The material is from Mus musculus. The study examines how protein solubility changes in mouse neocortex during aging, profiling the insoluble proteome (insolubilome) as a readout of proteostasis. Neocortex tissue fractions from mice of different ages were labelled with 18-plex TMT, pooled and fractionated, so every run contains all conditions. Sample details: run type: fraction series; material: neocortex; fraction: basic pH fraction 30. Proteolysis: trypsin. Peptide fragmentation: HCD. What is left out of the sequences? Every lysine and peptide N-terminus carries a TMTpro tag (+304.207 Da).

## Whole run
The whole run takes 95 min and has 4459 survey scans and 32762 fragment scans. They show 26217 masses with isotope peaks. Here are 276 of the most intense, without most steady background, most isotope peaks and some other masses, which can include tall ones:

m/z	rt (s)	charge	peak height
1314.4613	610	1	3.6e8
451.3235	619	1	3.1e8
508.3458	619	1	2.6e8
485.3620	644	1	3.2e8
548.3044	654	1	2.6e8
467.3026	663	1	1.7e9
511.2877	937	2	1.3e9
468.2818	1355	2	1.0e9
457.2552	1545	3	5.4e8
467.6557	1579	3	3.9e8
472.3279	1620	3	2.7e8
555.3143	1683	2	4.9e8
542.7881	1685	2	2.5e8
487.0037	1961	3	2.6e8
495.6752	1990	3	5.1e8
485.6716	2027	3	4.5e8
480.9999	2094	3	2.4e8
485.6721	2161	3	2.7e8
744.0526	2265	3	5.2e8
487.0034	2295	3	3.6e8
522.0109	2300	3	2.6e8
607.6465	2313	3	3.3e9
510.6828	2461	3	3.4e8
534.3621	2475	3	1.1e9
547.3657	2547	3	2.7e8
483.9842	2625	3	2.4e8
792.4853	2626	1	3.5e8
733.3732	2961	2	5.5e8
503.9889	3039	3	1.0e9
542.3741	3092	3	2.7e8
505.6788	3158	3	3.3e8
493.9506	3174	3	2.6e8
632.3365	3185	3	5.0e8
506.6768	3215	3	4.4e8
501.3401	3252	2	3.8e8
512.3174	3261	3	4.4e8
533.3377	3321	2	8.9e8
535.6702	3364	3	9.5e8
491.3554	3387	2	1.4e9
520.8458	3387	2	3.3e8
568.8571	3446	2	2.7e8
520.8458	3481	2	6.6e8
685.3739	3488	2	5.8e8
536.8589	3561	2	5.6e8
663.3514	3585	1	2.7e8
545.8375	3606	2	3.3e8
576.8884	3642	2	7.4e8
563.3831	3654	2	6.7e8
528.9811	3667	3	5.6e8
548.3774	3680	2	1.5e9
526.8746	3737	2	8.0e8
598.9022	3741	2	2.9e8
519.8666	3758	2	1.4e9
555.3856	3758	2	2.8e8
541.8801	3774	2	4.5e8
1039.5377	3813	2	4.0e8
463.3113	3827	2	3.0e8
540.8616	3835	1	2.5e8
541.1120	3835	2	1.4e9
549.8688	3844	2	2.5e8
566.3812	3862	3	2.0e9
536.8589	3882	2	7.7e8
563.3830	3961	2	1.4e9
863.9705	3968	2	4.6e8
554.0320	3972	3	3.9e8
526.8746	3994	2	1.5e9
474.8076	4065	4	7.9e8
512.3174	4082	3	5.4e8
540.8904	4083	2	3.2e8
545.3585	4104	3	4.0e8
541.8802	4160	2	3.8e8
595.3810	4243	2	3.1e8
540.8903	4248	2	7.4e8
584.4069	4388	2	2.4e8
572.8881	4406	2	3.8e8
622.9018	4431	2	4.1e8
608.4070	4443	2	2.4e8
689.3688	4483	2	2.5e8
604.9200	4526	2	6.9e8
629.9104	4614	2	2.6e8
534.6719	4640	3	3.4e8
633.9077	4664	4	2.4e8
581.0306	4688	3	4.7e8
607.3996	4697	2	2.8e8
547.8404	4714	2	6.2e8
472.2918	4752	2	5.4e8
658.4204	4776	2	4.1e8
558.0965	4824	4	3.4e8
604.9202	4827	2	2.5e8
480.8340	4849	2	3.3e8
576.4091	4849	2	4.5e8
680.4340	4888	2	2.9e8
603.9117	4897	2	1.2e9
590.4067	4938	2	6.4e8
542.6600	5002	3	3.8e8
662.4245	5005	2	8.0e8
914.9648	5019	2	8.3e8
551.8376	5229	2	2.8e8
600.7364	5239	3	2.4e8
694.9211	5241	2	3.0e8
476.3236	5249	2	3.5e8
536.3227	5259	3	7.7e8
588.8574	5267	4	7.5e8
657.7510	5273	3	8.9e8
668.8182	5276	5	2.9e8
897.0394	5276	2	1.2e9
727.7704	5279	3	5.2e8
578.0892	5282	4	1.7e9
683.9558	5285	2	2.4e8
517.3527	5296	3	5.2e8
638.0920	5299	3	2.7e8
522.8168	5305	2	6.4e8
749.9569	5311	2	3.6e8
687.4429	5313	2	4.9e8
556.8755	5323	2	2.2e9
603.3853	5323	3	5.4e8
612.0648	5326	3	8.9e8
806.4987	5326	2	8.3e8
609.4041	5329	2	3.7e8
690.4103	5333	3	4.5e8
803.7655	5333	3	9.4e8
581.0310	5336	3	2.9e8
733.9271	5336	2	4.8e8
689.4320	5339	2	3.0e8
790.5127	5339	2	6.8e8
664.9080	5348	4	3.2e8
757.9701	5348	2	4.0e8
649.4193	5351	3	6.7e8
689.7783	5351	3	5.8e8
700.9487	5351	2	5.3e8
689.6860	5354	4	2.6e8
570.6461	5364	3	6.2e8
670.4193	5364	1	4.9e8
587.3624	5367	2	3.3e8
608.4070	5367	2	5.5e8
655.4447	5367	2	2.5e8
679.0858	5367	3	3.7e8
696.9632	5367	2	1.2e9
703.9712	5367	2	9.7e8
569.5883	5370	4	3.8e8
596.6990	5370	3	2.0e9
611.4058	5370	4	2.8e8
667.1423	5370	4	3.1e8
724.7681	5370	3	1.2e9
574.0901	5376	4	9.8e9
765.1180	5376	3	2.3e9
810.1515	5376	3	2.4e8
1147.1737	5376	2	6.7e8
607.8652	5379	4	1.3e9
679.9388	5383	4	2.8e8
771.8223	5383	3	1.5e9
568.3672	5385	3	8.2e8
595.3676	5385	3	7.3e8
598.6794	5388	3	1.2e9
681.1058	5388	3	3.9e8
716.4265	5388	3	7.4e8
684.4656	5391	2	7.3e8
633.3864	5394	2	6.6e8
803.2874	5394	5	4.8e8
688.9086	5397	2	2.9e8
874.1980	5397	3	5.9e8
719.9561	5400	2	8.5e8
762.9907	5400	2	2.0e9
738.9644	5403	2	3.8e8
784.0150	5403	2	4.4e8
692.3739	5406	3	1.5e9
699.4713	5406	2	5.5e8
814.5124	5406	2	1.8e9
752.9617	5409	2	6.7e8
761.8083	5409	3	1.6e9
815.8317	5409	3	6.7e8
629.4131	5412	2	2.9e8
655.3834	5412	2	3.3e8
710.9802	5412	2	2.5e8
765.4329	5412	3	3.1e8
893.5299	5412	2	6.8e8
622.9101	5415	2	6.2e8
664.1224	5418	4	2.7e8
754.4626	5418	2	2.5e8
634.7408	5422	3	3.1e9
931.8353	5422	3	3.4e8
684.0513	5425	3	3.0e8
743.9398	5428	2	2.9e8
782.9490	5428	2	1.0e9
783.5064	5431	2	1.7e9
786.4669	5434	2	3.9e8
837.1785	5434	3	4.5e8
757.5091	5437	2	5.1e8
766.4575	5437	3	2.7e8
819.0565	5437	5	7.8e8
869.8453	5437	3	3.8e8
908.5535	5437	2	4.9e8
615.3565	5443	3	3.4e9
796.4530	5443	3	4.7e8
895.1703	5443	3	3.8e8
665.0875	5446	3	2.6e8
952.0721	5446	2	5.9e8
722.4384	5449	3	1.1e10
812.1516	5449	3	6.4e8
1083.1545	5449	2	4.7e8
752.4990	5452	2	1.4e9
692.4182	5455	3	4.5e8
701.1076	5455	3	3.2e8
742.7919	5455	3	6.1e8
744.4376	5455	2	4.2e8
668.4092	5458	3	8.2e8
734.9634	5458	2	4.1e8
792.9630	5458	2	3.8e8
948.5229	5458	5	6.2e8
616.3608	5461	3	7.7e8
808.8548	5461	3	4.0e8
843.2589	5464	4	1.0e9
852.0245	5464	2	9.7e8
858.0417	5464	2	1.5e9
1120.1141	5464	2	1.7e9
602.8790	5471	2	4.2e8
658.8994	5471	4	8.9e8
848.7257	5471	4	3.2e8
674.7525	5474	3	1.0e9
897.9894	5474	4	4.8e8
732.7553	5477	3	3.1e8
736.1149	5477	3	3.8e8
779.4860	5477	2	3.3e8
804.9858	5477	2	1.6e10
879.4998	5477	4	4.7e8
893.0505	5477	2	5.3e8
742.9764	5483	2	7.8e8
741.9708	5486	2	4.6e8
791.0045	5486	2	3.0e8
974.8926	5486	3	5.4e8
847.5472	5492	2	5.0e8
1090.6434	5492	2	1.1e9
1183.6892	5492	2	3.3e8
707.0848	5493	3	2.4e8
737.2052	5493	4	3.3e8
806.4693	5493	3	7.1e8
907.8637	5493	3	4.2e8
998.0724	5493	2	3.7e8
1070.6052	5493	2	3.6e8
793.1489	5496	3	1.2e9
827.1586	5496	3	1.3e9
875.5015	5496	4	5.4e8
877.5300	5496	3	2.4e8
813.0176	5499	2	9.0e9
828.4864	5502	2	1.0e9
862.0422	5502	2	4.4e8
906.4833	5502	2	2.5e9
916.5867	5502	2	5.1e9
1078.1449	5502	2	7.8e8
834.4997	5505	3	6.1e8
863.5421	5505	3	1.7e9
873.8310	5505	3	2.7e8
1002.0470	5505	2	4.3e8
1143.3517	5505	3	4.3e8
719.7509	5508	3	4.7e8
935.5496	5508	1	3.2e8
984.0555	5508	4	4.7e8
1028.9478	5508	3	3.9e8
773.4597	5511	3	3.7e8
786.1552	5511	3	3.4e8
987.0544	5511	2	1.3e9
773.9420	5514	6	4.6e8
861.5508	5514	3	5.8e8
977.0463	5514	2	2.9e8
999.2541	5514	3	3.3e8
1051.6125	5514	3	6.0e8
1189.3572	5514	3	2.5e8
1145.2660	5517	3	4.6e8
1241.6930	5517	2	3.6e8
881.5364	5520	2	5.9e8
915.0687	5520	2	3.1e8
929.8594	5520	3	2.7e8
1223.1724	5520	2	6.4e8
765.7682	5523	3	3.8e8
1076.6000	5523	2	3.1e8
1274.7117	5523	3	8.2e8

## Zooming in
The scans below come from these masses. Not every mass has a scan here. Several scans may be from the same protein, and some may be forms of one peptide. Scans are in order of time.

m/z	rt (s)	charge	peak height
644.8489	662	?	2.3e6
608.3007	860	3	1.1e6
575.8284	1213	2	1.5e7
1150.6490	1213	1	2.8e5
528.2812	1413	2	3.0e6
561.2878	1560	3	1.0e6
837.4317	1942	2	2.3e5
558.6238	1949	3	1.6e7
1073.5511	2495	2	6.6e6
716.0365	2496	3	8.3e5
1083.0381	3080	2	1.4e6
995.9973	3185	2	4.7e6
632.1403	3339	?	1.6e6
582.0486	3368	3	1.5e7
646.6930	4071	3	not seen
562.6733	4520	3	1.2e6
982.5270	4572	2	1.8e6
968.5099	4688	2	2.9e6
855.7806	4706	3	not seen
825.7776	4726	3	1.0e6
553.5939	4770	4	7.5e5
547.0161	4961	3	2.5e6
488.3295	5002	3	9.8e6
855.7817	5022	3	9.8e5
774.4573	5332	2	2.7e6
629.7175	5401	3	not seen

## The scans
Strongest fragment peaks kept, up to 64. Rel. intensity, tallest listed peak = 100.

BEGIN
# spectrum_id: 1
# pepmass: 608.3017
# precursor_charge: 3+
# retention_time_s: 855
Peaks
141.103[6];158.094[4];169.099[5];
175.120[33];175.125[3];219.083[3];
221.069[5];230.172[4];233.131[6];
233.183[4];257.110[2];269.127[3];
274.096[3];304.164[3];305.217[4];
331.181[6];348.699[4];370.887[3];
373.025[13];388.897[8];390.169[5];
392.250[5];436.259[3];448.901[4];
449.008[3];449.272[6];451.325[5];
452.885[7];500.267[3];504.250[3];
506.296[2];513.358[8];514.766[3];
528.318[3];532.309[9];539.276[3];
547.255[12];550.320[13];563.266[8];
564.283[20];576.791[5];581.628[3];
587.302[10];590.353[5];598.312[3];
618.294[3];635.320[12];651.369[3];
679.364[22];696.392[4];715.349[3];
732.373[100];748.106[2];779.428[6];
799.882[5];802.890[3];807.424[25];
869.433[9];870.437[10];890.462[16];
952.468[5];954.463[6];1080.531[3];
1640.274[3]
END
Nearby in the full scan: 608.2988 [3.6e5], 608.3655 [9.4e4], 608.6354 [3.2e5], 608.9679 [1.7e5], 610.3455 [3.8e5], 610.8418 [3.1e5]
Likeliest peptide: SGTEQM[+15.9949]HPAPYER
Est. probability: 99%
From: RalBP1-associated Eps domain-containing protein 2 (Reps2, Q80XA6)
Assigned peaks: 141.103 [PA-28 internal] | 158.094 [y1-17] | 169.099 [PA internal] | 175.120 [y1] | 304.164 [y2] | 305.217 [tag ion] | 390.169 [PYE internal] | 392.250 [b1] | 449.272 [b2] | 532.309 [b3-18] | 547.255 [y4-17] | 550.320 [b3] | 564.283 [y4] | 618.294 [y5-17] | 635.320 [y5] | 651.369 [a4] | 679.364 [b4] | 715.349 [y6-17] | 732.373 [y6] | 779.428 [a5] | 807.424 [b5] | 869.433 [y7] | 870.437 [y7 iso1] | 890.462 [b6-64] | 952.468 [y8-64] | 954.463 [b6] | 1080.531 [y9-64]

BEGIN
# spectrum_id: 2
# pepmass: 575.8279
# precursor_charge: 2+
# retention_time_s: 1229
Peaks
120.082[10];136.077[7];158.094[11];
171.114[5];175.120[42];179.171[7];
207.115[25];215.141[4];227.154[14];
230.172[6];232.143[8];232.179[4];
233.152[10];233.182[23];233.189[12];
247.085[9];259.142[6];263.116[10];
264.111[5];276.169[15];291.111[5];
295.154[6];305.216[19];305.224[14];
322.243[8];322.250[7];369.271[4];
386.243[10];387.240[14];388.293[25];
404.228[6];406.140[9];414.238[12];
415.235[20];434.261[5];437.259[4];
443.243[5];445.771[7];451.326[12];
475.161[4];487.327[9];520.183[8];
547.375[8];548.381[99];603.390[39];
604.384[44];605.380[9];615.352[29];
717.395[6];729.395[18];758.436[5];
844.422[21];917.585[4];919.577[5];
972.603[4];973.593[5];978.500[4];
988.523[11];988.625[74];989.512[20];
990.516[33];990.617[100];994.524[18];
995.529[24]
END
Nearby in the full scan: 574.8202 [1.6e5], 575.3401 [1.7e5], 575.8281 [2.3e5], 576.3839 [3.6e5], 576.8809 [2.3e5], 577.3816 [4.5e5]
Likeliest peptide: ELAEQTR
Est. probability: 90%
From: Adhesion G protein-coupled receptor L3 (Adgrl3, Q80TS3)
Assigned peaks: 158.094 [y1-17] | 175.120 [y1] | 259.142 [y2-17] | 276.169 [y2] | 305.216 [tag ion] | 404.228 [y3] | 434.261 [b1] | 717.395 [y6]

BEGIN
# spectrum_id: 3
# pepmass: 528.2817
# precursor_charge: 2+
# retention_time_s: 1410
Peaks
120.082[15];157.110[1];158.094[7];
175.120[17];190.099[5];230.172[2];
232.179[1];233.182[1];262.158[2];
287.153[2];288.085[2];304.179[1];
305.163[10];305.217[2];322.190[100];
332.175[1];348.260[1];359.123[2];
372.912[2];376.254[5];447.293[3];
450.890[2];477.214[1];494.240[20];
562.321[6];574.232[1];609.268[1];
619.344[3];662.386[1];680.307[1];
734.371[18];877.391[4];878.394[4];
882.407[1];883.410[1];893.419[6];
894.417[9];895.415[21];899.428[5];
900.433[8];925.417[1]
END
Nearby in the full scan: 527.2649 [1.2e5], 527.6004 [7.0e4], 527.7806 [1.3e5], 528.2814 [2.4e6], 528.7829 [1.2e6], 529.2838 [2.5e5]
Likeliest peptide: AADGDFR
Est. probability: 99%
From: B-cell lymphoma/leukemia 11B (Bcl11b, Q99PV8)
Assigned peaks: 120.082 [imm(F)] | 157.110 [y1-18] | 158.094 [y1-17] | 175.120 [y1] | 288.085 [DGD internal] | 304.179 [y2-18] | 305.163 [y2-17] | 305.217 [tag ion] | 322.190 [y2] | 348.260 [a1] | 359.123 [ADGD internal] | 376.254 [b1] | 447.293 [b2] | 477.214 [y4-17] | 494.240 [y4] | 562.321 [b3] | 609.268 [y5] | 619.344 [b4] | 680.307 [y6] | 734.371 [b5]

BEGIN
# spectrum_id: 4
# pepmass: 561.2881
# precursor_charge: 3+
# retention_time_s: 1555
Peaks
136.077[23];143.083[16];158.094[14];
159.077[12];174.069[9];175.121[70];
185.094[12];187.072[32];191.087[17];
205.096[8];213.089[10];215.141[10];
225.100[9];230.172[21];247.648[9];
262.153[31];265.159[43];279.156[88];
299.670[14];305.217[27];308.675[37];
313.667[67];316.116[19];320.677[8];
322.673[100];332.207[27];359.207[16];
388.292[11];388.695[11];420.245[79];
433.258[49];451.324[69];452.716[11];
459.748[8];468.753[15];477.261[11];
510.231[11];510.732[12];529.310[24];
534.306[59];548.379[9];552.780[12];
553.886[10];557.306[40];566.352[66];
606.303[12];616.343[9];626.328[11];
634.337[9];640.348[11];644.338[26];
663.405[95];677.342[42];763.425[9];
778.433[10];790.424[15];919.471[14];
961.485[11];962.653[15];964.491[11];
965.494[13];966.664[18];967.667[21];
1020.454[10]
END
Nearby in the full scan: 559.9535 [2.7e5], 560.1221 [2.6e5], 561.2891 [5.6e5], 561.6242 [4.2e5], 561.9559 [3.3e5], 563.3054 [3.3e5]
Likeliest peptide: DHSMEDPDK
Est. probability: 99%
From: (E3-independent) E2 ubiquitin-conjugating enzyme UBE2O (Ube2o, Q6ZPJ3)
Assigned peaks: 185.094 [DP-28 internal] | 213.089 [DP internal] | 225.100 [HS internal] | 279.156 [b2^2] | 305.217 [tag ion] | 313.667 [b3-18^2] | 322.673 [b3^2] | 332.207 [y3^2] | 420.245 [b1] | 451.324 [y1] | 452.716 [b5^2] | 510.231 [b6^2] | 510.732 [b6^2 iso1] | 529.310 [a2] | 557.306 [b2] | 566.352 [y2] | 616.343 [a3] | 626.328 [b3-18] | 644.338 [b3] | 663.405 [y3] | 778.433 [y4]

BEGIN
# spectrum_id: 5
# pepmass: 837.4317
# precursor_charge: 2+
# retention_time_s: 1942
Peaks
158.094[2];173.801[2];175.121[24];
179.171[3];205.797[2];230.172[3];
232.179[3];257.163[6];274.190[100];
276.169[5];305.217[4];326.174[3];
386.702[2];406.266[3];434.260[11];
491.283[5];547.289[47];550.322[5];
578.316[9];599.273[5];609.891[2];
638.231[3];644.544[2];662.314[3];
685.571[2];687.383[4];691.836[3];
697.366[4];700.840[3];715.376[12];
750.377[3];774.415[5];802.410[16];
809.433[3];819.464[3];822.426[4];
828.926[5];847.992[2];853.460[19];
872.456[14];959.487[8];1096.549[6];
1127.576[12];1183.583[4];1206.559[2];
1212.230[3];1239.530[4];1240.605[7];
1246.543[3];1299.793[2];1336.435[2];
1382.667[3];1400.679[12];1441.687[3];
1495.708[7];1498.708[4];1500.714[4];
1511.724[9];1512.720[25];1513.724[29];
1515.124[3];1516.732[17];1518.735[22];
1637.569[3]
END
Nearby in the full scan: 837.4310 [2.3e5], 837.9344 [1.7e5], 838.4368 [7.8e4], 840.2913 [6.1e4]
Likeliest peptide: EGSHSPLDSADVR
Est. probability: 99%
From: G-protein-signaling modulator 1 (Gpsm1, Q6IR34)
Assigned peaks: 158.094 [y1-17] | 175.121 [y1] | 257.163 [y2-17] | 274.190 [y2] | 305.217 [tag ion] | 326.174 [PLD internal] | 406.266 [a1] | 434.260 [b1] | 491.283 [b2] | 547.289 [y5] | 550.322 [a3] | 578.316 [b3] | 599.273 [PLDSAD internal] | 662.314 [y6] | 687.383 [a4] | 691.836 [b11-18^2] | 697.366 [b4-18] | 700.840 [b11^2] | 715.376 [b4] | 750.377 [b12^2] | 774.415 [a5] | 802.410 [b5] | 828.926 [parent-17^2] | 872.456 [y8] | 959.487 [y9] | 1096.549 [y10] | 1127.576 [b8] | 1183.583 [y11] | 1240.605 [y12] | 1382.667 [b11-18] | 1400.679 [b11]

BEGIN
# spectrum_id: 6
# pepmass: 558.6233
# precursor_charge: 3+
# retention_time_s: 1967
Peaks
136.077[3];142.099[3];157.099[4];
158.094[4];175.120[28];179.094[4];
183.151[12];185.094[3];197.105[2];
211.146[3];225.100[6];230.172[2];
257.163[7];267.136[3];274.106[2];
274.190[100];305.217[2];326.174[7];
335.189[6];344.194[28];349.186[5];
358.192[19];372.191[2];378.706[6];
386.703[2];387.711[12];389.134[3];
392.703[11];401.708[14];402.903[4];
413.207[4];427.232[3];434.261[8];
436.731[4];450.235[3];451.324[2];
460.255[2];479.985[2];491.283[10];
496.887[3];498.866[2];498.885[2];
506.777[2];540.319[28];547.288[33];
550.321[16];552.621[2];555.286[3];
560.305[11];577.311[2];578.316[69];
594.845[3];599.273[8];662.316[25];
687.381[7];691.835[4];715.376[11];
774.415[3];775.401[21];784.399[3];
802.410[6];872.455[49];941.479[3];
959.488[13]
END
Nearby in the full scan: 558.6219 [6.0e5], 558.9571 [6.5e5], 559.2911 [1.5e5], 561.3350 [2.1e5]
Same neutral mass as scan 5, in a different charge state and at about the same time. Shared peaks include that scan's b4, b5, y1, y2, y5, y6, y8 and y9.
Likeliest peptide: EGSHSPLDSADVR
Est. probability: 99%
From: G-protein-signaling modulator 1 (Gpsm1, Q6IR34)
Assigned peaks: 157.099 [SP-28 internal] | 158.094 [y1-17] | 175.120 [y1] | 183.151 [PL-28 internal] | 185.094 [SP internal] | 197.105 [SH-28 internal] | 211.146 [PL internal] | 225.100 [SH internal] | 257.163 [y2-17] | 274.106 [DSA internal] | 274.190 [y2] | 305.217 [tag ion] | 326.174 [PLD internal] | 349.186 [b4-18^2] | 358.192 [b4^2] | 372.191 [y3-17] | 389.134 [DSAD internal] | 392.703 [b5-18^2] | 401.708 [b5^2] | 413.207 [SPLD internal] | 434.261 [b1] | 436.731 [y8^2] | 450.235 [b6^2] | 460.255 [y4] | 491.283 [b2] | 506.777 [b7^2] | 547.288 [y5] | 550.321 [a3] | 552.621 [parent-18^3] | 555.286 [b8-18^2] | 560.305 [b3-18] | 578.316 [b3] | 599.273 [PLDSAD internal] | 662.316 [y6] | 687.381 [a4] | 691.835 [b11-18^2] | 715.376 [b4] | 774.415 [a5] | 775.401 [y7] | 784.399 [b5-18] | 802.410 [b5] | 872.455 [y8] | 941.479 [y9-18] | 959.488 [y9]

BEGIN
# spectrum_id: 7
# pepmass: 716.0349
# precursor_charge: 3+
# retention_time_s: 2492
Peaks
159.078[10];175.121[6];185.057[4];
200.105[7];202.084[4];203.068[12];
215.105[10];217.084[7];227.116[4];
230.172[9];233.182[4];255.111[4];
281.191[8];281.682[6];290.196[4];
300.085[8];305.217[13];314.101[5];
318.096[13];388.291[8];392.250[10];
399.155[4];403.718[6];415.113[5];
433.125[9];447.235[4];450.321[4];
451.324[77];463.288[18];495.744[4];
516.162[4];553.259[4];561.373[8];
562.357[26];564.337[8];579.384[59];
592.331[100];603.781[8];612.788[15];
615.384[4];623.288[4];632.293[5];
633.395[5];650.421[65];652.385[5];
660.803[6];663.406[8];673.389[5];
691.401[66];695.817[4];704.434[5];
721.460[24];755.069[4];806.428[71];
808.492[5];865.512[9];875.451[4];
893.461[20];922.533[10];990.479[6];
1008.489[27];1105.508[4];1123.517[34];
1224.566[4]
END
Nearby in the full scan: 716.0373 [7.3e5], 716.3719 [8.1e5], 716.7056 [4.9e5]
Likeliest peptide: SAEVDSDDTGGSAAQK
Est. probability: 99%
From: Kinesin-1 heavy chain (Kif5b, Q61768)
Assigned peaks: 159.078 [TG internal] | 185.057 [DS-18 internal] | 200.105 [AQ internal] | 202.084 [GGS internal] | 203.068 [DS internal] | 215.105 [VD internal] | 217.084 [DT internal] | 281.682 [y2-17^2] | 290.196 [y2^2] | 300.085 [DSD-18 internal] | 305.217 [tag ion] | 318.096 [DSD internal] | 392.250 [b1] | 433.125 [DSDD internal] | 451.324 [y1] | 463.288 [b2] | 561.373 [y2-18] | 562.357 [y2-17] | 564.337 [a3] | 579.384 [y2] | 592.331 [b3] | 633.395 [y3-17] | 650.421 [y3] | 663.406 [a4] | 673.389 [b4-18] | 691.401 [b4] | 704.434 [y4-17] | 721.460 [y4] | 806.428 [b5] | 808.492 [y5] | 865.512 [y6] | 875.451 [b6-18] | 893.461 [b6] | 922.533 [y7] | 990.479 [b7-18] | 1008.489 [b7] | 1105.508 [b8-18] | 1123.517 [b8] | 1224.566 [b9]

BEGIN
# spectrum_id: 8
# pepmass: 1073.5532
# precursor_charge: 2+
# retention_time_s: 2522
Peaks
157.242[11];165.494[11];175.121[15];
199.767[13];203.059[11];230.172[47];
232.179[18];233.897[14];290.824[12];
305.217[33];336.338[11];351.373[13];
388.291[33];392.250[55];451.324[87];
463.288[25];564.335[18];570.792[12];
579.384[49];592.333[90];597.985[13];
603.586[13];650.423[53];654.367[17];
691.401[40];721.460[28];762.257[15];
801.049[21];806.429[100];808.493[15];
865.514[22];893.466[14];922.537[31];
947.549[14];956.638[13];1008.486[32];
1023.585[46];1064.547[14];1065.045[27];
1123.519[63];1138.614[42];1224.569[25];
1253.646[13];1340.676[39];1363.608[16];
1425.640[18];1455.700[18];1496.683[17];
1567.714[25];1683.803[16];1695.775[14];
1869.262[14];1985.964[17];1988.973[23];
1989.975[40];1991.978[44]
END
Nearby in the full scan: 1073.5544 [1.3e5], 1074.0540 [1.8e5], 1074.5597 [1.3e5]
The same neutral mass as scan 7, at another charge and at about the same time. The peaks in common include scan 7's b9, y1, y2, y3, y4, y5, y6 and y7.
Likeliest peptide: SAEVDSDDTGGSAAQK
Est. probability: 99%
From: Kinesin-1 heavy chain (Kif5b, Q61768)
Assigned peaks: 305.217 [tag ion] | 392.250 [b1] | 451.324 [y1] | 463.288 [b2] | 564.335 [a3] | 579.384 [y2] | 592.333 [b3] | 650.423 [y3] | 691.401 [b4] | 721.460 [y4] | 806.429 [b5] | 808.493 [y5] | 865.514 [y6] | 893.466 [b6] | 922.537 [y7] | 1008.486 [b7] | 1023.585 [y8] | 1064.547 [parent-18^2] | 1065.045 [parent-17^2] | 1123.519 [b8] | 1138.614 [y9] | 1224.569 [b9] | 1253.646 [y10] | 1340.676 [y11] | 1425.640 [b12] | 1455.700 [y12] | 1496.683 [b13] | 1567.714 [b14] | 1683.803 [y14] | 1695.775 [b15]

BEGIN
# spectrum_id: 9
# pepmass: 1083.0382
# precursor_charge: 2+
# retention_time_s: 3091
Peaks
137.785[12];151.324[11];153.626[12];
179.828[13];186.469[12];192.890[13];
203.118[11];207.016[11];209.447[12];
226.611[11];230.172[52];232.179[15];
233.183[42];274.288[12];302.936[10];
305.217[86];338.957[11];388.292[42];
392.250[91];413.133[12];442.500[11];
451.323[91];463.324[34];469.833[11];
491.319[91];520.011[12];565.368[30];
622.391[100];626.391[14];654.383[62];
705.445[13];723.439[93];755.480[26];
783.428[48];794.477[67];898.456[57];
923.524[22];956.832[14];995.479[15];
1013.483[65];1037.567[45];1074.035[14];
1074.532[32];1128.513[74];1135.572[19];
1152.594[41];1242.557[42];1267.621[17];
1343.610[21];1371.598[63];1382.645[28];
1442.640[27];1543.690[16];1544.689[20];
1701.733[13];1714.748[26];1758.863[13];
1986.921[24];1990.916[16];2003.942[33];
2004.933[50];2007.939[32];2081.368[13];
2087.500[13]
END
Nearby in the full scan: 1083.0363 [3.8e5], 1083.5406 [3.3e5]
Likeliest peptide: SVYEDDDNEATGNK
Est. probability: 99%
From: Adhesion G protein-coupled receptor L3 (Adgrl3, Q80TS3)
Assigned peaks: 305.217 [tag ion] | 392.250 [b1] | 451.323 [y1] | 463.324 [a2] | 491.319 [b2] | 565.368 [y2] | 622.391 [y3] | 626.391 [a3] | 654.383 [b3] | 723.439 [y4] | 783.428 [b4] | 794.477 [y5] | 898.456 [b5] | 923.524 [y6] | 995.479 [b6-18] | 1013.483 [b6] | 1037.567 [y7] | 1074.035 [parent-18^2] | 1074.532 [parent-17^2] | 1128.513 [b7] | 1135.572 [y8-17] | 1152.594 [y8] | 1242.557 [b8] | 1267.621 [y9] | 1343.610 [a9] | 1371.598 [b9] | 1382.645 [y10] | 1442.640 [b10] | 1543.690 [b11] | 1544.689 [b11 iso1] | 1714.748 [b13]

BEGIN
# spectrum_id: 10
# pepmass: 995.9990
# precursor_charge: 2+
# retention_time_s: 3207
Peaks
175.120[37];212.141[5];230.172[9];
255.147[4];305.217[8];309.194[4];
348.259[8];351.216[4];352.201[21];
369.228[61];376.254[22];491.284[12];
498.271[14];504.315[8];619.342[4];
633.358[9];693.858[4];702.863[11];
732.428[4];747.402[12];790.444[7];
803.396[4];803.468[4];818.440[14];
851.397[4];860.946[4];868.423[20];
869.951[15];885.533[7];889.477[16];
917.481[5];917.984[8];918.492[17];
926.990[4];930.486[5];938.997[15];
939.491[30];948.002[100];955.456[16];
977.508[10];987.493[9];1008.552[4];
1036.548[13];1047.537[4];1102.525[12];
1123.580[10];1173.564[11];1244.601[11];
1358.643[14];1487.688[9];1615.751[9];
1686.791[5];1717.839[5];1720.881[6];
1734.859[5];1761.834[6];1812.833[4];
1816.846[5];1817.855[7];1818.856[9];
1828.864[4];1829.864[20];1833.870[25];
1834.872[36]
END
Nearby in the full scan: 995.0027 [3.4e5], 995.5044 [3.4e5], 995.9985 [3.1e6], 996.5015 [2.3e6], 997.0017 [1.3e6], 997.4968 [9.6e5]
Likeliest peptide: AQENAAFSPGSEEPPR
Est. probability: 99%
From: G protein-activated inward rectifier potassium channel 3 (Kcnj9, P48543)
Assigned peaks: 175.120 [y1] | 255.147 [y2-17] | 305.217 [tag ion] | 348.259 [a1] | 351.216 [y3-18] | 352.201 [y3-17] | 369.228 [y3] | 376.254 [b1] | 498.271 [y4] | 504.315 [b2] | 633.358 [b3] | 747.402 [b4] | 790.444 [a5] | 818.440 [b5] | 851.397 [y8-17] | 868.423 [y8] | 889.477 [b6] | 955.456 [y9] | 987.493 [parent-17^2] | 1008.552 [a7] | 1036.548 [b7] | 1102.525 [y10] | 1123.580 [b8] | 1173.564 [y11] | 1244.601 [y12] | 1358.643 [y13] | 1487.688 [y14] | 1615.751 [y15]

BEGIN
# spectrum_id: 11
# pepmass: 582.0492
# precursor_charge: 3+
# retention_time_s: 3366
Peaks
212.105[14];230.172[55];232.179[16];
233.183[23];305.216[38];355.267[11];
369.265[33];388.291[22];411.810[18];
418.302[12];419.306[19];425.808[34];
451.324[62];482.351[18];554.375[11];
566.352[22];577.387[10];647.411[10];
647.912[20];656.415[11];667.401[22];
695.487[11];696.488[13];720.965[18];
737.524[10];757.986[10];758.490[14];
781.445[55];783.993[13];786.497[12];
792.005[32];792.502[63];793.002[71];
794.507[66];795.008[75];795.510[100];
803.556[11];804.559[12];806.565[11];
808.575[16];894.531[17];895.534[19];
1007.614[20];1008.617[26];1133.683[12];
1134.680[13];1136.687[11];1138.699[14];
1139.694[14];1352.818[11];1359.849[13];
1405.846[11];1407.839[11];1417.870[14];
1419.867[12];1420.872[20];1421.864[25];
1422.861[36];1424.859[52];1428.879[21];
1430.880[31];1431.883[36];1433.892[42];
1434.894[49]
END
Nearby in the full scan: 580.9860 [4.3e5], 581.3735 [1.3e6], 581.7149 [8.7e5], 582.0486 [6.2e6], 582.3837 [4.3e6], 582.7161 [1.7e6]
Likeliest peptide: KLINTDK
Est. probability: 99%
From: SEC24 homolog C, COPII coat complex component (Sec24c, G3X972)
Assigned peaks: 305.216 [tag ion] | 369.265 [b1^2] | 425.808 [b2^2] | 451.324 [y1] | 482.351 [b3^2] | 566.352 [y2] | 647.411 [b6^2] | 667.401 [y3] | 737.524 [b1] | 781.445 [y4] | 894.531 [y5] | 895.534 [y5 iso1] | 1007.614 [y6]

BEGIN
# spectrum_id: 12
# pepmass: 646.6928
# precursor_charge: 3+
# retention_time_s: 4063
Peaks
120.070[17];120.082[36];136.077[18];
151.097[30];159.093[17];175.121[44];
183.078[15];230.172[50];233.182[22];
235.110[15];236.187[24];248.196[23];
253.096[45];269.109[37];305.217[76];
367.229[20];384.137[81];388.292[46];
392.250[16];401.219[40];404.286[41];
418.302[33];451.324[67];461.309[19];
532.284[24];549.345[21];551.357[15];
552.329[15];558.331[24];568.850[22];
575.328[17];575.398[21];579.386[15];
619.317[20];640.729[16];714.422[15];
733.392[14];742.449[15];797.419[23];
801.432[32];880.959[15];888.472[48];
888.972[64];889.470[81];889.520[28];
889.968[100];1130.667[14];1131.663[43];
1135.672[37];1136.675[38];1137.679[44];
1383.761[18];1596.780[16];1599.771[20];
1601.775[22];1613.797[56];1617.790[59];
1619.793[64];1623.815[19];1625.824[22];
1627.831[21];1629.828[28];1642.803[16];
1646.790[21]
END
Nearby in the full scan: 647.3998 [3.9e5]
Likeliest peptide: SYGANFSWNKR
Est. probability: 90%
From: NADH dehydrogenase [ubiquinone] iron-sulfur protein 4, mitochondrial (Ndufs4, Q9CXZ1)
Assigned peaks: 120.082 [imm(F)] | 136.077 [imm(Y)] | 159.093 [imm(W)] | 175.121 [y1] | 305.217 [tag ion] | 392.250 [b1] | 797.419 [b5] | 1383.761 [y9]

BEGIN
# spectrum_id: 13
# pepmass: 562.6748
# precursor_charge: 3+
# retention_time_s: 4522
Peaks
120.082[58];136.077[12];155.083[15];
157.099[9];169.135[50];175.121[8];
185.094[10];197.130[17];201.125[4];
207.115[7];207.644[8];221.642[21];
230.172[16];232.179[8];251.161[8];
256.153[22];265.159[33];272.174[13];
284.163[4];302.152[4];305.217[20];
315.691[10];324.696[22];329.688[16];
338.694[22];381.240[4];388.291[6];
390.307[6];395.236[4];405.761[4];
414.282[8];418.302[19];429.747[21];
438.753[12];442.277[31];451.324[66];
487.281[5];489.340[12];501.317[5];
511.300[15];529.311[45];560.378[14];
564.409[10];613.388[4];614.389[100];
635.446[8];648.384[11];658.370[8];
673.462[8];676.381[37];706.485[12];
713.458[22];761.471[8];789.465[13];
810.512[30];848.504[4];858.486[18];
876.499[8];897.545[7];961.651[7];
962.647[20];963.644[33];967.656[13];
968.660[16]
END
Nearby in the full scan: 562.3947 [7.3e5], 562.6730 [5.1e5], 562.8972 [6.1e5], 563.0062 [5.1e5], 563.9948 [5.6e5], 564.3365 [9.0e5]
Likeliest peptide: HSFLSPVYK
Est. probability: 99%
From: Protein ELFN1 (Elfn1, Q8C8T7)
Assigned peaks: 120.082 [imm(F)] | 136.077 [imm(Y)] | 157.099 [SP-28 internal] | 169.135 [PV-28 internal] | 185.094 [SP internal] | 197.130 [PV internal] | 201.125 [LS internal] | 221.642 [b1^2] | 256.153 [b2-18^2] | 265.159 [b2^2] | 284.163 [SPV internal] | 305.217 [tag ion] | 329.688 [b3-18^2] | 338.694 [b3^2] | 395.236 [b4^2] | 405.761 [y4^2] | 414.282 [a1] | 429.747 [b5-18^2] | 438.753 [b5^2] | 442.277 [b1] | 451.324 [y1] | 487.281 [b6^2] | 501.317 [a2] | 511.300 [b2-18] | 529.311 [b2] | 614.389 [y2] | 648.384 [a3] | 658.370 [b3-18] | 676.381 [b3] | 713.458 [y3] | 761.471 [a4] | 789.465 [b4] | 810.512 [y4] | 848.504 [a5] | 858.486 [b5-18] | 876.499 [b5] | 897.545 [y5]

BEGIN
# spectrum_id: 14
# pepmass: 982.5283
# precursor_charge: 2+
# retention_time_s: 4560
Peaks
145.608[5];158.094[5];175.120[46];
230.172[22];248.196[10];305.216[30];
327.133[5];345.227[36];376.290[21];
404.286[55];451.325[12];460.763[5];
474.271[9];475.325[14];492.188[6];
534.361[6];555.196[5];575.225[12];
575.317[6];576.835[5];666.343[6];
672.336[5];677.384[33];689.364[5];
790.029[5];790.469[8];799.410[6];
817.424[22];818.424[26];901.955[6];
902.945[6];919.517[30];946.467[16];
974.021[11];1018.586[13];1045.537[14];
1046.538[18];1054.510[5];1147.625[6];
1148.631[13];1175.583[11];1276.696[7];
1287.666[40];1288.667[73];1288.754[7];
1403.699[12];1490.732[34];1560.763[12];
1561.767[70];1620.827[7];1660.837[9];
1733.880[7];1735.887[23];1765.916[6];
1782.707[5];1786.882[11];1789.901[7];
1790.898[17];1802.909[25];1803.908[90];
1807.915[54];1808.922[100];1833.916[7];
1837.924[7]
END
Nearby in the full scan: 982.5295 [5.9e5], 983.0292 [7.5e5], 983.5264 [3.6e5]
Likeliest peptide: VASDLEVEQNTEAVR
Est. probability: 99%
From: Anillin (Anln, Q8K298)
Assigned peaks: 158.094 [y1-17] | 175.120 [y1] | 305.216 [tag ion] | 345.227 [y3] | 376.290 [a1] | 404.286 [b1] | 474.271 [y4] | 475.325 [b2] | 534.361 [a3] | 575.317 [y5] | 672.336 [y6-17] | 677.384 [b4] | 689.364 [y6] | 790.469 [b5] | 799.410 [y7-18] | 817.424 [y7] | 919.517 [b6] | 946.467 [y8] | 1018.586 [b7] | 1045.537 [y9] | 1147.625 [b8] | 1287.666 [y11] | 1560.763 [y14]

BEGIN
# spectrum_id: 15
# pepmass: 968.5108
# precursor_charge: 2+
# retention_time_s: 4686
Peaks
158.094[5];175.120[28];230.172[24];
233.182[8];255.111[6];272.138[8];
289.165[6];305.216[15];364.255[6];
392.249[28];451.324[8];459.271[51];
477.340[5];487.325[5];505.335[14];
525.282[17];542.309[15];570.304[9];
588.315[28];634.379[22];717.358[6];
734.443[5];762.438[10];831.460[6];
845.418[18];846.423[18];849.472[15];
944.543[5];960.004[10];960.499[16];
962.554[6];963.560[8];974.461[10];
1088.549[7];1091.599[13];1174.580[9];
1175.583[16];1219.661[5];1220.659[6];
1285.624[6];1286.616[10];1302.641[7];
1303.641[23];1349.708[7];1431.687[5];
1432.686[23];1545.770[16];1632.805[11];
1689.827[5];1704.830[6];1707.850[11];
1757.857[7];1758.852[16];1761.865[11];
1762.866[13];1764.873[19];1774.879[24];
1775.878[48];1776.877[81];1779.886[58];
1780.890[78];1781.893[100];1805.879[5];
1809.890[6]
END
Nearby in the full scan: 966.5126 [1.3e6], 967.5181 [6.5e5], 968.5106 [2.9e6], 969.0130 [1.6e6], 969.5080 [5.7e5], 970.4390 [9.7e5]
Likeliest peptide: SIEQSIEQEEGLNR
Est. probability: 99%
From: Syntaxin-1A (Stx1a, O35526)
Assigned peaks: 158.094 [y1-17] | 175.120 [y1] | 272.138 [y2-17] | 289.165 [y2] | 305.216 [tag ion] | 364.255 [a1] | 392.249 [b1] | 459.271 [y4] | 477.340 [a2] | 487.325 [b2-18] | 505.335 [b2] | 570.304 [y5-18] | 588.315 [y5] | 634.379 [b3] | 717.358 [y6] | 734.443 [a4] | 762.438 [b4] | 831.460 [b5-18] | 845.418 [y7] | 846.423 [y7 iso1] | 849.472 [b5] | 944.543 [b6-18] | 960.004 [parent-17^2] | 960.499 [parent-17^2 iso1] | 962.554 [b6] | 974.461 [y8] | 1091.599 [b7] | 1174.580 [y10] | 1219.661 [b8] | 1220.659 [b8 iso1] | 1285.624 [y11-17] | 1302.641 [y11] | 1431.687 [y12]

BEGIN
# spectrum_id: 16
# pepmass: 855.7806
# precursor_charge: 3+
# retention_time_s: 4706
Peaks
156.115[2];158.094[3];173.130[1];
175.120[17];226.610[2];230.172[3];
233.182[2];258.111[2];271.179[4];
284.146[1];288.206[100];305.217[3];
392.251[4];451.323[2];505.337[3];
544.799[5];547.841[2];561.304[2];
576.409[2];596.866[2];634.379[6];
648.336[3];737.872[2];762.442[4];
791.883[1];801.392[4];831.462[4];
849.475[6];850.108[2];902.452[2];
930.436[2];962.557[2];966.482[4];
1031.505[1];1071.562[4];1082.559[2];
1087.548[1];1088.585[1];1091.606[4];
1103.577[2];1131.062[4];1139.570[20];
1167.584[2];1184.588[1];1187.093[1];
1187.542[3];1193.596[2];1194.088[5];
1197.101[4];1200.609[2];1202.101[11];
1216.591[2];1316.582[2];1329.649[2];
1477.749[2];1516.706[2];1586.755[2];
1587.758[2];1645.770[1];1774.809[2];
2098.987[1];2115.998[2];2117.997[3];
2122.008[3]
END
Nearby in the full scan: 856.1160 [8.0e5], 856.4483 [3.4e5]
Against scan 15, the neutral mass is about 629.31 Da heavier. Shared peaks include that scan's b1, b2, b3, b4, b5, b6, b7 and y1. Moved by the same mass: that scan's y4 to 1088.585 (y10 here).
Likeliest peptide: SIEQSIEQEEGLNRSSADLR
Est. probability: 99%
From: Syntaxin-1A (Stx1a, O35526)
Assigned peaks: 158.094 [y1-17] | 175.120 [y1] | 258.111 [EQ internal] | 271.179 [y2-17] | 288.206 [y2] | 305.217 [tag ion] | 392.251 [b1] | 505.337 [b2] | 544.799 [y10^2] | 561.304 [y5] | 634.379 [b3] | 648.336 [y6] | 737.872 [y13^2] | 762.442 [b4] | 831.462 [b5-18] | 849.475 [b5] | 850.108 [parent-17^3] | 902.452 [y16^2] | 962.557 [b6] | 966.482 [y17^2] | 1071.562 [y10-17] | 1087.548 [y19^2] | 1088.585 [y10] | 1091.606 [b7] | 1131.062 [b18-17^2] | 1139.570 [b18^2] | 1200.609 [y11-17] | 1329.649 [y12-17] | 1477.749 [b10] | 1586.755 [y14-17] | 1587.758 [y14-17 iso1]

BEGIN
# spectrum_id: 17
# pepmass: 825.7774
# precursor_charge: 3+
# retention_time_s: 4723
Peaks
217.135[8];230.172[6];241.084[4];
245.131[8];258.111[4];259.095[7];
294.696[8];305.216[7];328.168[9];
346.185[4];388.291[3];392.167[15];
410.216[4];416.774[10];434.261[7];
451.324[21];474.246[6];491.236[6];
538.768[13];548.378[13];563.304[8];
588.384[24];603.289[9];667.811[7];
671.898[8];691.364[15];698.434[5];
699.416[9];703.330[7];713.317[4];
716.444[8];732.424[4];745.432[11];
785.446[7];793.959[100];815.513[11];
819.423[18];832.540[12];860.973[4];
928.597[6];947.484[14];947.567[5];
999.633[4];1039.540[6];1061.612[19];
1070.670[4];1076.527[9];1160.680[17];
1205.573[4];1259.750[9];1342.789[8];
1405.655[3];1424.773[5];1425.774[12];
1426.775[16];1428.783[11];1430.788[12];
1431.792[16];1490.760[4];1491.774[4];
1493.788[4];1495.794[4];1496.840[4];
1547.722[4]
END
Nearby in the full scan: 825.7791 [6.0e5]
Likeliest peptide: EEQQQEEEAAALVQHK
Est. probability: 99%
From: WD repeat-containing protein 91 (Wdr91, Q7TMQ7)
Assigned peaks: 294.696 [y2^2] | 305.216 [tag ion] | 434.261 [b1] | 451.324 [y1] | 563.304 [b2] | 588.384 [y2] | 691.364 [b3] | 698.434 [y3-18] | 699.416 [y3-17] | 716.444 [y3] | 815.513 [y4] | 819.423 [b4] | 928.597 [y5] | 947.484 [b5] | 999.633 [y6] | 1070.670 [y7] | 1076.527 [b6] | 1205.573 [b7] | 1405.655 [b9] | 1547.722 [b11]

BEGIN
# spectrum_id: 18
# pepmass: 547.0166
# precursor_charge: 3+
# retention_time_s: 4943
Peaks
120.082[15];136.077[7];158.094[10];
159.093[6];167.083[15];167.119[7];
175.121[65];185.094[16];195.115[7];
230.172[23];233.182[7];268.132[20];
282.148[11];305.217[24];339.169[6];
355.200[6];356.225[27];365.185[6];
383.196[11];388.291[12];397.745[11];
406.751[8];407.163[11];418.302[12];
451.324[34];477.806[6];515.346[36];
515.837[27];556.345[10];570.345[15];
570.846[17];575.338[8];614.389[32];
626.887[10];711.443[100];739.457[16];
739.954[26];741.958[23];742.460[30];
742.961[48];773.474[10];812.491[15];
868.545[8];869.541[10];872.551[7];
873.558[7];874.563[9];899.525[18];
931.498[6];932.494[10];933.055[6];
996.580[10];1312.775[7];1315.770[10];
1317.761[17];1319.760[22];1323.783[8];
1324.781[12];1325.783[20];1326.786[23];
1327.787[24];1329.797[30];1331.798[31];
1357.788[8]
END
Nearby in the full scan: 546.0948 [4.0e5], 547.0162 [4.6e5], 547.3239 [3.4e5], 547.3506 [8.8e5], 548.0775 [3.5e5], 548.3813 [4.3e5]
Likeliest peptide: KESWILVR
Est. probability: 90%
From: RUS family member 1 (Rusf1, Q91W34)
Assigned peaks: 158.094 [y1-17] | 159.093 [imm(W)] | 175.121 [y1] | 305.217 [tag ion] | 570.345 [b4^2] | 570.846 [b4^2 iso1] | 626.887 [b5^2] | 773.474 [y6]

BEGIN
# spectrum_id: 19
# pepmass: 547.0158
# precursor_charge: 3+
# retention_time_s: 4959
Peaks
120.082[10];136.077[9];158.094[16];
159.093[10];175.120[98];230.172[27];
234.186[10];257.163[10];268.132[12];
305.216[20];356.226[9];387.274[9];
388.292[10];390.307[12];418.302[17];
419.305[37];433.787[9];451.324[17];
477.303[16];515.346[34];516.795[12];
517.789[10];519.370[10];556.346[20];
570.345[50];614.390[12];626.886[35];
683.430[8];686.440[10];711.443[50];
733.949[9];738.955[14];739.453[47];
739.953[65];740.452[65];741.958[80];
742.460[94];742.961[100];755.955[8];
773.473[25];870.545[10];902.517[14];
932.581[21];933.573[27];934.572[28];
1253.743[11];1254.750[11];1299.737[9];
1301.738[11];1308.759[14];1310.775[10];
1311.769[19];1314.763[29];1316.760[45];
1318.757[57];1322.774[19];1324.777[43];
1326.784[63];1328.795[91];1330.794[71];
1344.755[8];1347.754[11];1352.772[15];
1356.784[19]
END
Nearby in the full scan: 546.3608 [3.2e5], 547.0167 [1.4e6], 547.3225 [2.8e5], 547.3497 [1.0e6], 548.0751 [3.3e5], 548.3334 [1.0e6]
The same precursor as scan 18 and at about the same time. The peaks in common include scan 18's b4^2, b5^2, y1 and y6.
Likeliest peptide: KESWILVR
Est. probability: 99%
From: RUS family member 1 (Rusf1, Q91W34)
Assigned peaks: 158.094 [y1-17] | 159.093 [imm(W)] | 175.120 [y1] | 257.163 [y2-17] | 305.216 [tag ion] | 387.274 [y3] | 433.787 [b2^2] | 477.303 [b3^2] | 570.345 [b4^2] | 626.886 [b5^2] | 683.430 [b6^2] | 686.440 [y5] | 773.473 [y6] | 902.517 [y7]

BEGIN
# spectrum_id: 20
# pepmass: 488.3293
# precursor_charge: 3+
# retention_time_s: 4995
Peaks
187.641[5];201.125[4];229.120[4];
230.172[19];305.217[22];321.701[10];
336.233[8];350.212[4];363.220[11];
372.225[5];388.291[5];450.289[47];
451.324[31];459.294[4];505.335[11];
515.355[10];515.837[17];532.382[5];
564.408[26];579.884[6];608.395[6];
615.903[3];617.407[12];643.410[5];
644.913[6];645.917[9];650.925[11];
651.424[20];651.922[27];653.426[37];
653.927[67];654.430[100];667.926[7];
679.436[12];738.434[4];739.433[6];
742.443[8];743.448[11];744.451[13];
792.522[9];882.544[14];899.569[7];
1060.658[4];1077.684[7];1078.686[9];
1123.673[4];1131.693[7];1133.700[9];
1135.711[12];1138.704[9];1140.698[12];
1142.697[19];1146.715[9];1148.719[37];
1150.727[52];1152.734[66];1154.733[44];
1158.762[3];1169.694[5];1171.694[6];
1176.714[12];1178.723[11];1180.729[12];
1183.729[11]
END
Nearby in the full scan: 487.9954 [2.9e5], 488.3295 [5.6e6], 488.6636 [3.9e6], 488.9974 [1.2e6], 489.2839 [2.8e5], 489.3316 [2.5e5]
Likeliest peptide: PLRLDIK
Est. probability: 95%
From: Coatomer subunit beta' (Copb2, O55029)
Assigned peaks: 305.217 [tag ion] | 336.233 [b3^2] | 450.289 [b5^2] | 451.324 [y1] | 515.355 [b2] | 564.408 [y2] | 654.430 [b3-17] | 679.436 [y3] | 792.522 [y4] | 882.544 [b5-17] | 899.569 [b5]

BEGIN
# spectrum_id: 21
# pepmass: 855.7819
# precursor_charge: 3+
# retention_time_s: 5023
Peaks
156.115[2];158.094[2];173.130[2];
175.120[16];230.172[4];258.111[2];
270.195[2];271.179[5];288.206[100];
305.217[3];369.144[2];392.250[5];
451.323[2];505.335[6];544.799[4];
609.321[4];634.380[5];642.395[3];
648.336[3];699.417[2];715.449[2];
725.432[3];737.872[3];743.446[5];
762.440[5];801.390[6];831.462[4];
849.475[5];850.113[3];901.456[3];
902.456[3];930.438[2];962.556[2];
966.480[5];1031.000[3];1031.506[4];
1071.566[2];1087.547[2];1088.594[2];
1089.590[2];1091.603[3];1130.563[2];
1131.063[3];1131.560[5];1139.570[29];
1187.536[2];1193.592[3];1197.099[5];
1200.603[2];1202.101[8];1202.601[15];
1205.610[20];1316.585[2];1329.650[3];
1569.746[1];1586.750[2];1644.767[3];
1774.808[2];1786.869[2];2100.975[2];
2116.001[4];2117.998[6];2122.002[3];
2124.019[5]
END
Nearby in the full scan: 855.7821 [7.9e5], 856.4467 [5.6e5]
Same precursor as scan 16, but 5 min later. Recurring here: scan 16's y2, y6, y10, y10^2, y13^2, y16^2, y17^2 and y19^2.
Likeliest peptide: SIEQSIEQEEGLNRSSADLR
Est. probability: 99%
From: Syntaxin-1A (Stx1a, O35526)
Assigned peaks: 158.094 [y1-17] | 175.120 [y1] | 258.111 [EQ internal] | 270.195 [y2-18] | 271.179 [y2-17] | 288.206 [y2] | 305.217 [tag ion] | 392.250 [b1] | 505.335 [b2] | 544.799 [y10^2] | 609.321 [y11^2] | 634.380 [b3] | 648.336 [y6] | 737.872 [y13^2] | 762.440 [b4] | 831.462 [b5-18] | 849.475 [b5] | 850.113 [parent-17^3] | 901.456 [y8-17] | 902.456 [y16^2] | 962.556 [b6] | 966.480 [y17^2] | 1031.000 [y18^2] | 1031.506 [y18^2 iso1] | 1071.566 [y10-17] | 1087.547 [y19^2] | 1088.594 [y10] | 1089.590 [y10 iso1] | 1091.603 [b7] | 1130.563 [b18-18^2] | 1131.063 [b18-17^2] | 1131.560 [b18-17^2 iso1] | 1139.570 [b18^2] | 1200.603 [y11-17] | 1329.650 [y12-17] | 1586.750 [y14-17] | 1786.869 [y16-17]

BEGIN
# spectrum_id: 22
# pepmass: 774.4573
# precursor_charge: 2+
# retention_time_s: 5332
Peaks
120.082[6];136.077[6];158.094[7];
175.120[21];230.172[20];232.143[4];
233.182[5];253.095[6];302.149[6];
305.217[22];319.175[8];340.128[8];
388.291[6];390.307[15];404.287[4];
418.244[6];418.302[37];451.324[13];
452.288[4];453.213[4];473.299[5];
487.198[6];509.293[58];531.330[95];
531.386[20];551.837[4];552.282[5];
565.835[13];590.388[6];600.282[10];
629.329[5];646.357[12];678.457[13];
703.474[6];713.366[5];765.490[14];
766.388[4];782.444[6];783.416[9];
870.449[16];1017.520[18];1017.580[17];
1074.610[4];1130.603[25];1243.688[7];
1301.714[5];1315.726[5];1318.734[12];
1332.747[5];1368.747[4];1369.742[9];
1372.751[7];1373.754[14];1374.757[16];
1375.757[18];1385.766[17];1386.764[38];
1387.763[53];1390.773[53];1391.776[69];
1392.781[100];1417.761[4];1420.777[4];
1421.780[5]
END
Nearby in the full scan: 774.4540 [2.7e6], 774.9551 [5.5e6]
Likeliest peptide: LLFSHDLVSGR
Est. probability: 99%
From: (E3-independent) E2 ubiquitin-conjugating enzyme UBE2O (Ube2o, Q6ZPJ3)
Assigned peaks: 120.082 [imm(F)] | 158.094 [y1-17] | 175.120 [y1] | 232.143 [y2] | 253.095 [HD internal] | 302.149 [y3-17] | 305.217 [tag ion] | 319.175 [y3] | 340.128 [SHD internal] | 390.307 [a1] | 418.244 [y4] | 418.302 [b1] | 453.213 [SHDL internal] | 487.198 [FSHD internal] | 509.293 [b6^2] | 531.330 [y5] | 531.386 [b2] | 565.835 [b7^2] | 629.329 [y6-17] | 646.357 [y6] | 678.457 [b3] | 765.490 [b4] | 766.388 [y7-17] | 783.416 [y7] | 870.449 [y8] | 1017.520 [y9] | 1017.580 [b6] | 1130.603 [y10]

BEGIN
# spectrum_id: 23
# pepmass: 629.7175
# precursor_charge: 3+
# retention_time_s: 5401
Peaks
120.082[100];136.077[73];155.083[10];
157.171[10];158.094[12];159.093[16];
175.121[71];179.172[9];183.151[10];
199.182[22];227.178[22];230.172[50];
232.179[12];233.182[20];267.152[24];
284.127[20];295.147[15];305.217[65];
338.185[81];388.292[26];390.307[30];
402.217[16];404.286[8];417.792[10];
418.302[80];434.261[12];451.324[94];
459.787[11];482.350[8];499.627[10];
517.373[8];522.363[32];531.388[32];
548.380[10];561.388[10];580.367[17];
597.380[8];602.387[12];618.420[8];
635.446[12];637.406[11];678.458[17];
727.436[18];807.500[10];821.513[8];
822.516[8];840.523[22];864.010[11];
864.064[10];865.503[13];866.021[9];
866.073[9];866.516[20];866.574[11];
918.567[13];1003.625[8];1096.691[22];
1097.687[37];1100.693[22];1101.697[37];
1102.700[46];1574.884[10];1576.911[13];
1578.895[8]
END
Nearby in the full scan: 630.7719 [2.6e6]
Likeliest peptide: KLLASIAEDYR
Est. probability: 90%
From: GTPase-activating protein and VPS9 domain-containing protein 1 (Gapvd1, Q6PAR5)
Assigned peaks: 136.077 [imm(Y)] | 158.094 [y1-17] | 175.121 [y1] | 305.217 [tag ion] | 338.185 [y2] | 482.350 [b3^2] | 561.388 [b5^2]

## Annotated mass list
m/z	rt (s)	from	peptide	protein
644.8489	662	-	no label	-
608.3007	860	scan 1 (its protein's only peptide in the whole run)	SGTEQM[+15.9949]HPAPYER	Reps2 (rests on one peptide)
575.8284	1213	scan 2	ELAEQTR	Adgrl3
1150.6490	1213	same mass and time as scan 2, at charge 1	ELAEQTR	Adgrl3
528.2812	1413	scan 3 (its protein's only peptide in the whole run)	AADGDFR	Bcl11b (rests on one peptide)
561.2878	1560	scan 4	DHSMEDPDK	Ube2o
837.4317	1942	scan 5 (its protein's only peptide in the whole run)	EGSHSPLDSADVR	Gpsm1 (rests on one peptide)
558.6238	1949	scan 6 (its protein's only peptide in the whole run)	EGSHSPLDSADVR	Gpsm1 (rests on one peptide)
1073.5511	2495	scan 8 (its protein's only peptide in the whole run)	SAEVDSDDTGGSAAQK	Kif5b (rests on one peptide)
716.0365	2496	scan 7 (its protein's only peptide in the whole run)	SAEVDSDDTGGSAAQK	Kif5b (rests on one peptide)
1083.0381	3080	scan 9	SVYEDDDNEATGNK	Adgrl3
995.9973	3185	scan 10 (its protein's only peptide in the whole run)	AQENAAFSPGSEEPPR	Kcnj9 (rests on one peptide)
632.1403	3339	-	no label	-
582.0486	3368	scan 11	KLINTDK	Sec24c
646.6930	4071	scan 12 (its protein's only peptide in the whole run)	SYGANFSWNKR	Ndufs4 (rests on one peptide)
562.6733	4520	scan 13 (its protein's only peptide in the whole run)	HSFLSPVYK	Elfn1 (rests on one peptide)
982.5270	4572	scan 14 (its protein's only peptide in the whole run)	VASDLEVEQNTEAVR	Anln (rests on one peptide)
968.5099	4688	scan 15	SIEQSIEQEEGLNR	Stx1a
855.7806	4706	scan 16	SIEQSIEQEEGLNRSSADLR	Stx1a
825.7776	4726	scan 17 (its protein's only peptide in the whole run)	EEQQQEEEAAALVQHK	Wdr91 (rests on one peptide)
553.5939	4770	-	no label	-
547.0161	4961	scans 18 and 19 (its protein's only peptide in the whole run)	KESWILVR	Rusf1 (rests on one peptide)
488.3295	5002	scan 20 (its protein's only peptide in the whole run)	PLRLDIK	Copb2 (rests on one peptide)
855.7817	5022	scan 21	SIEQSIEQEEGLNRSSADLR	Stx1a
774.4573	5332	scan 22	LLFSHDLVSGR	Ube2o
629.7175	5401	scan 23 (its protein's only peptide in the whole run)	KLLASIAEDYR	Gapvd1 (rests on one peptide)

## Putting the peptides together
- Scans 2 and 9: 2 peptides of Adhesion G protein-coupled receptor L3 (Adgrl3, Q80TS3). These scans cover residues 393-406 and 642-648 of its 1537 residues.
- Scans 4 and 22: 2 peptides of (E3-independent) E2 ubiquitin-conjugating enzyme UBE2O (Ube2o, Q6ZPJ3). These scans cover residues 54-64 and 404-412 of its 1288 residues.
- Scans 15, 16 and 21: 2 peptides of Syntaxin-1A (Stx1a, O35526). These scans cover residues 95-114 of its 288 residues.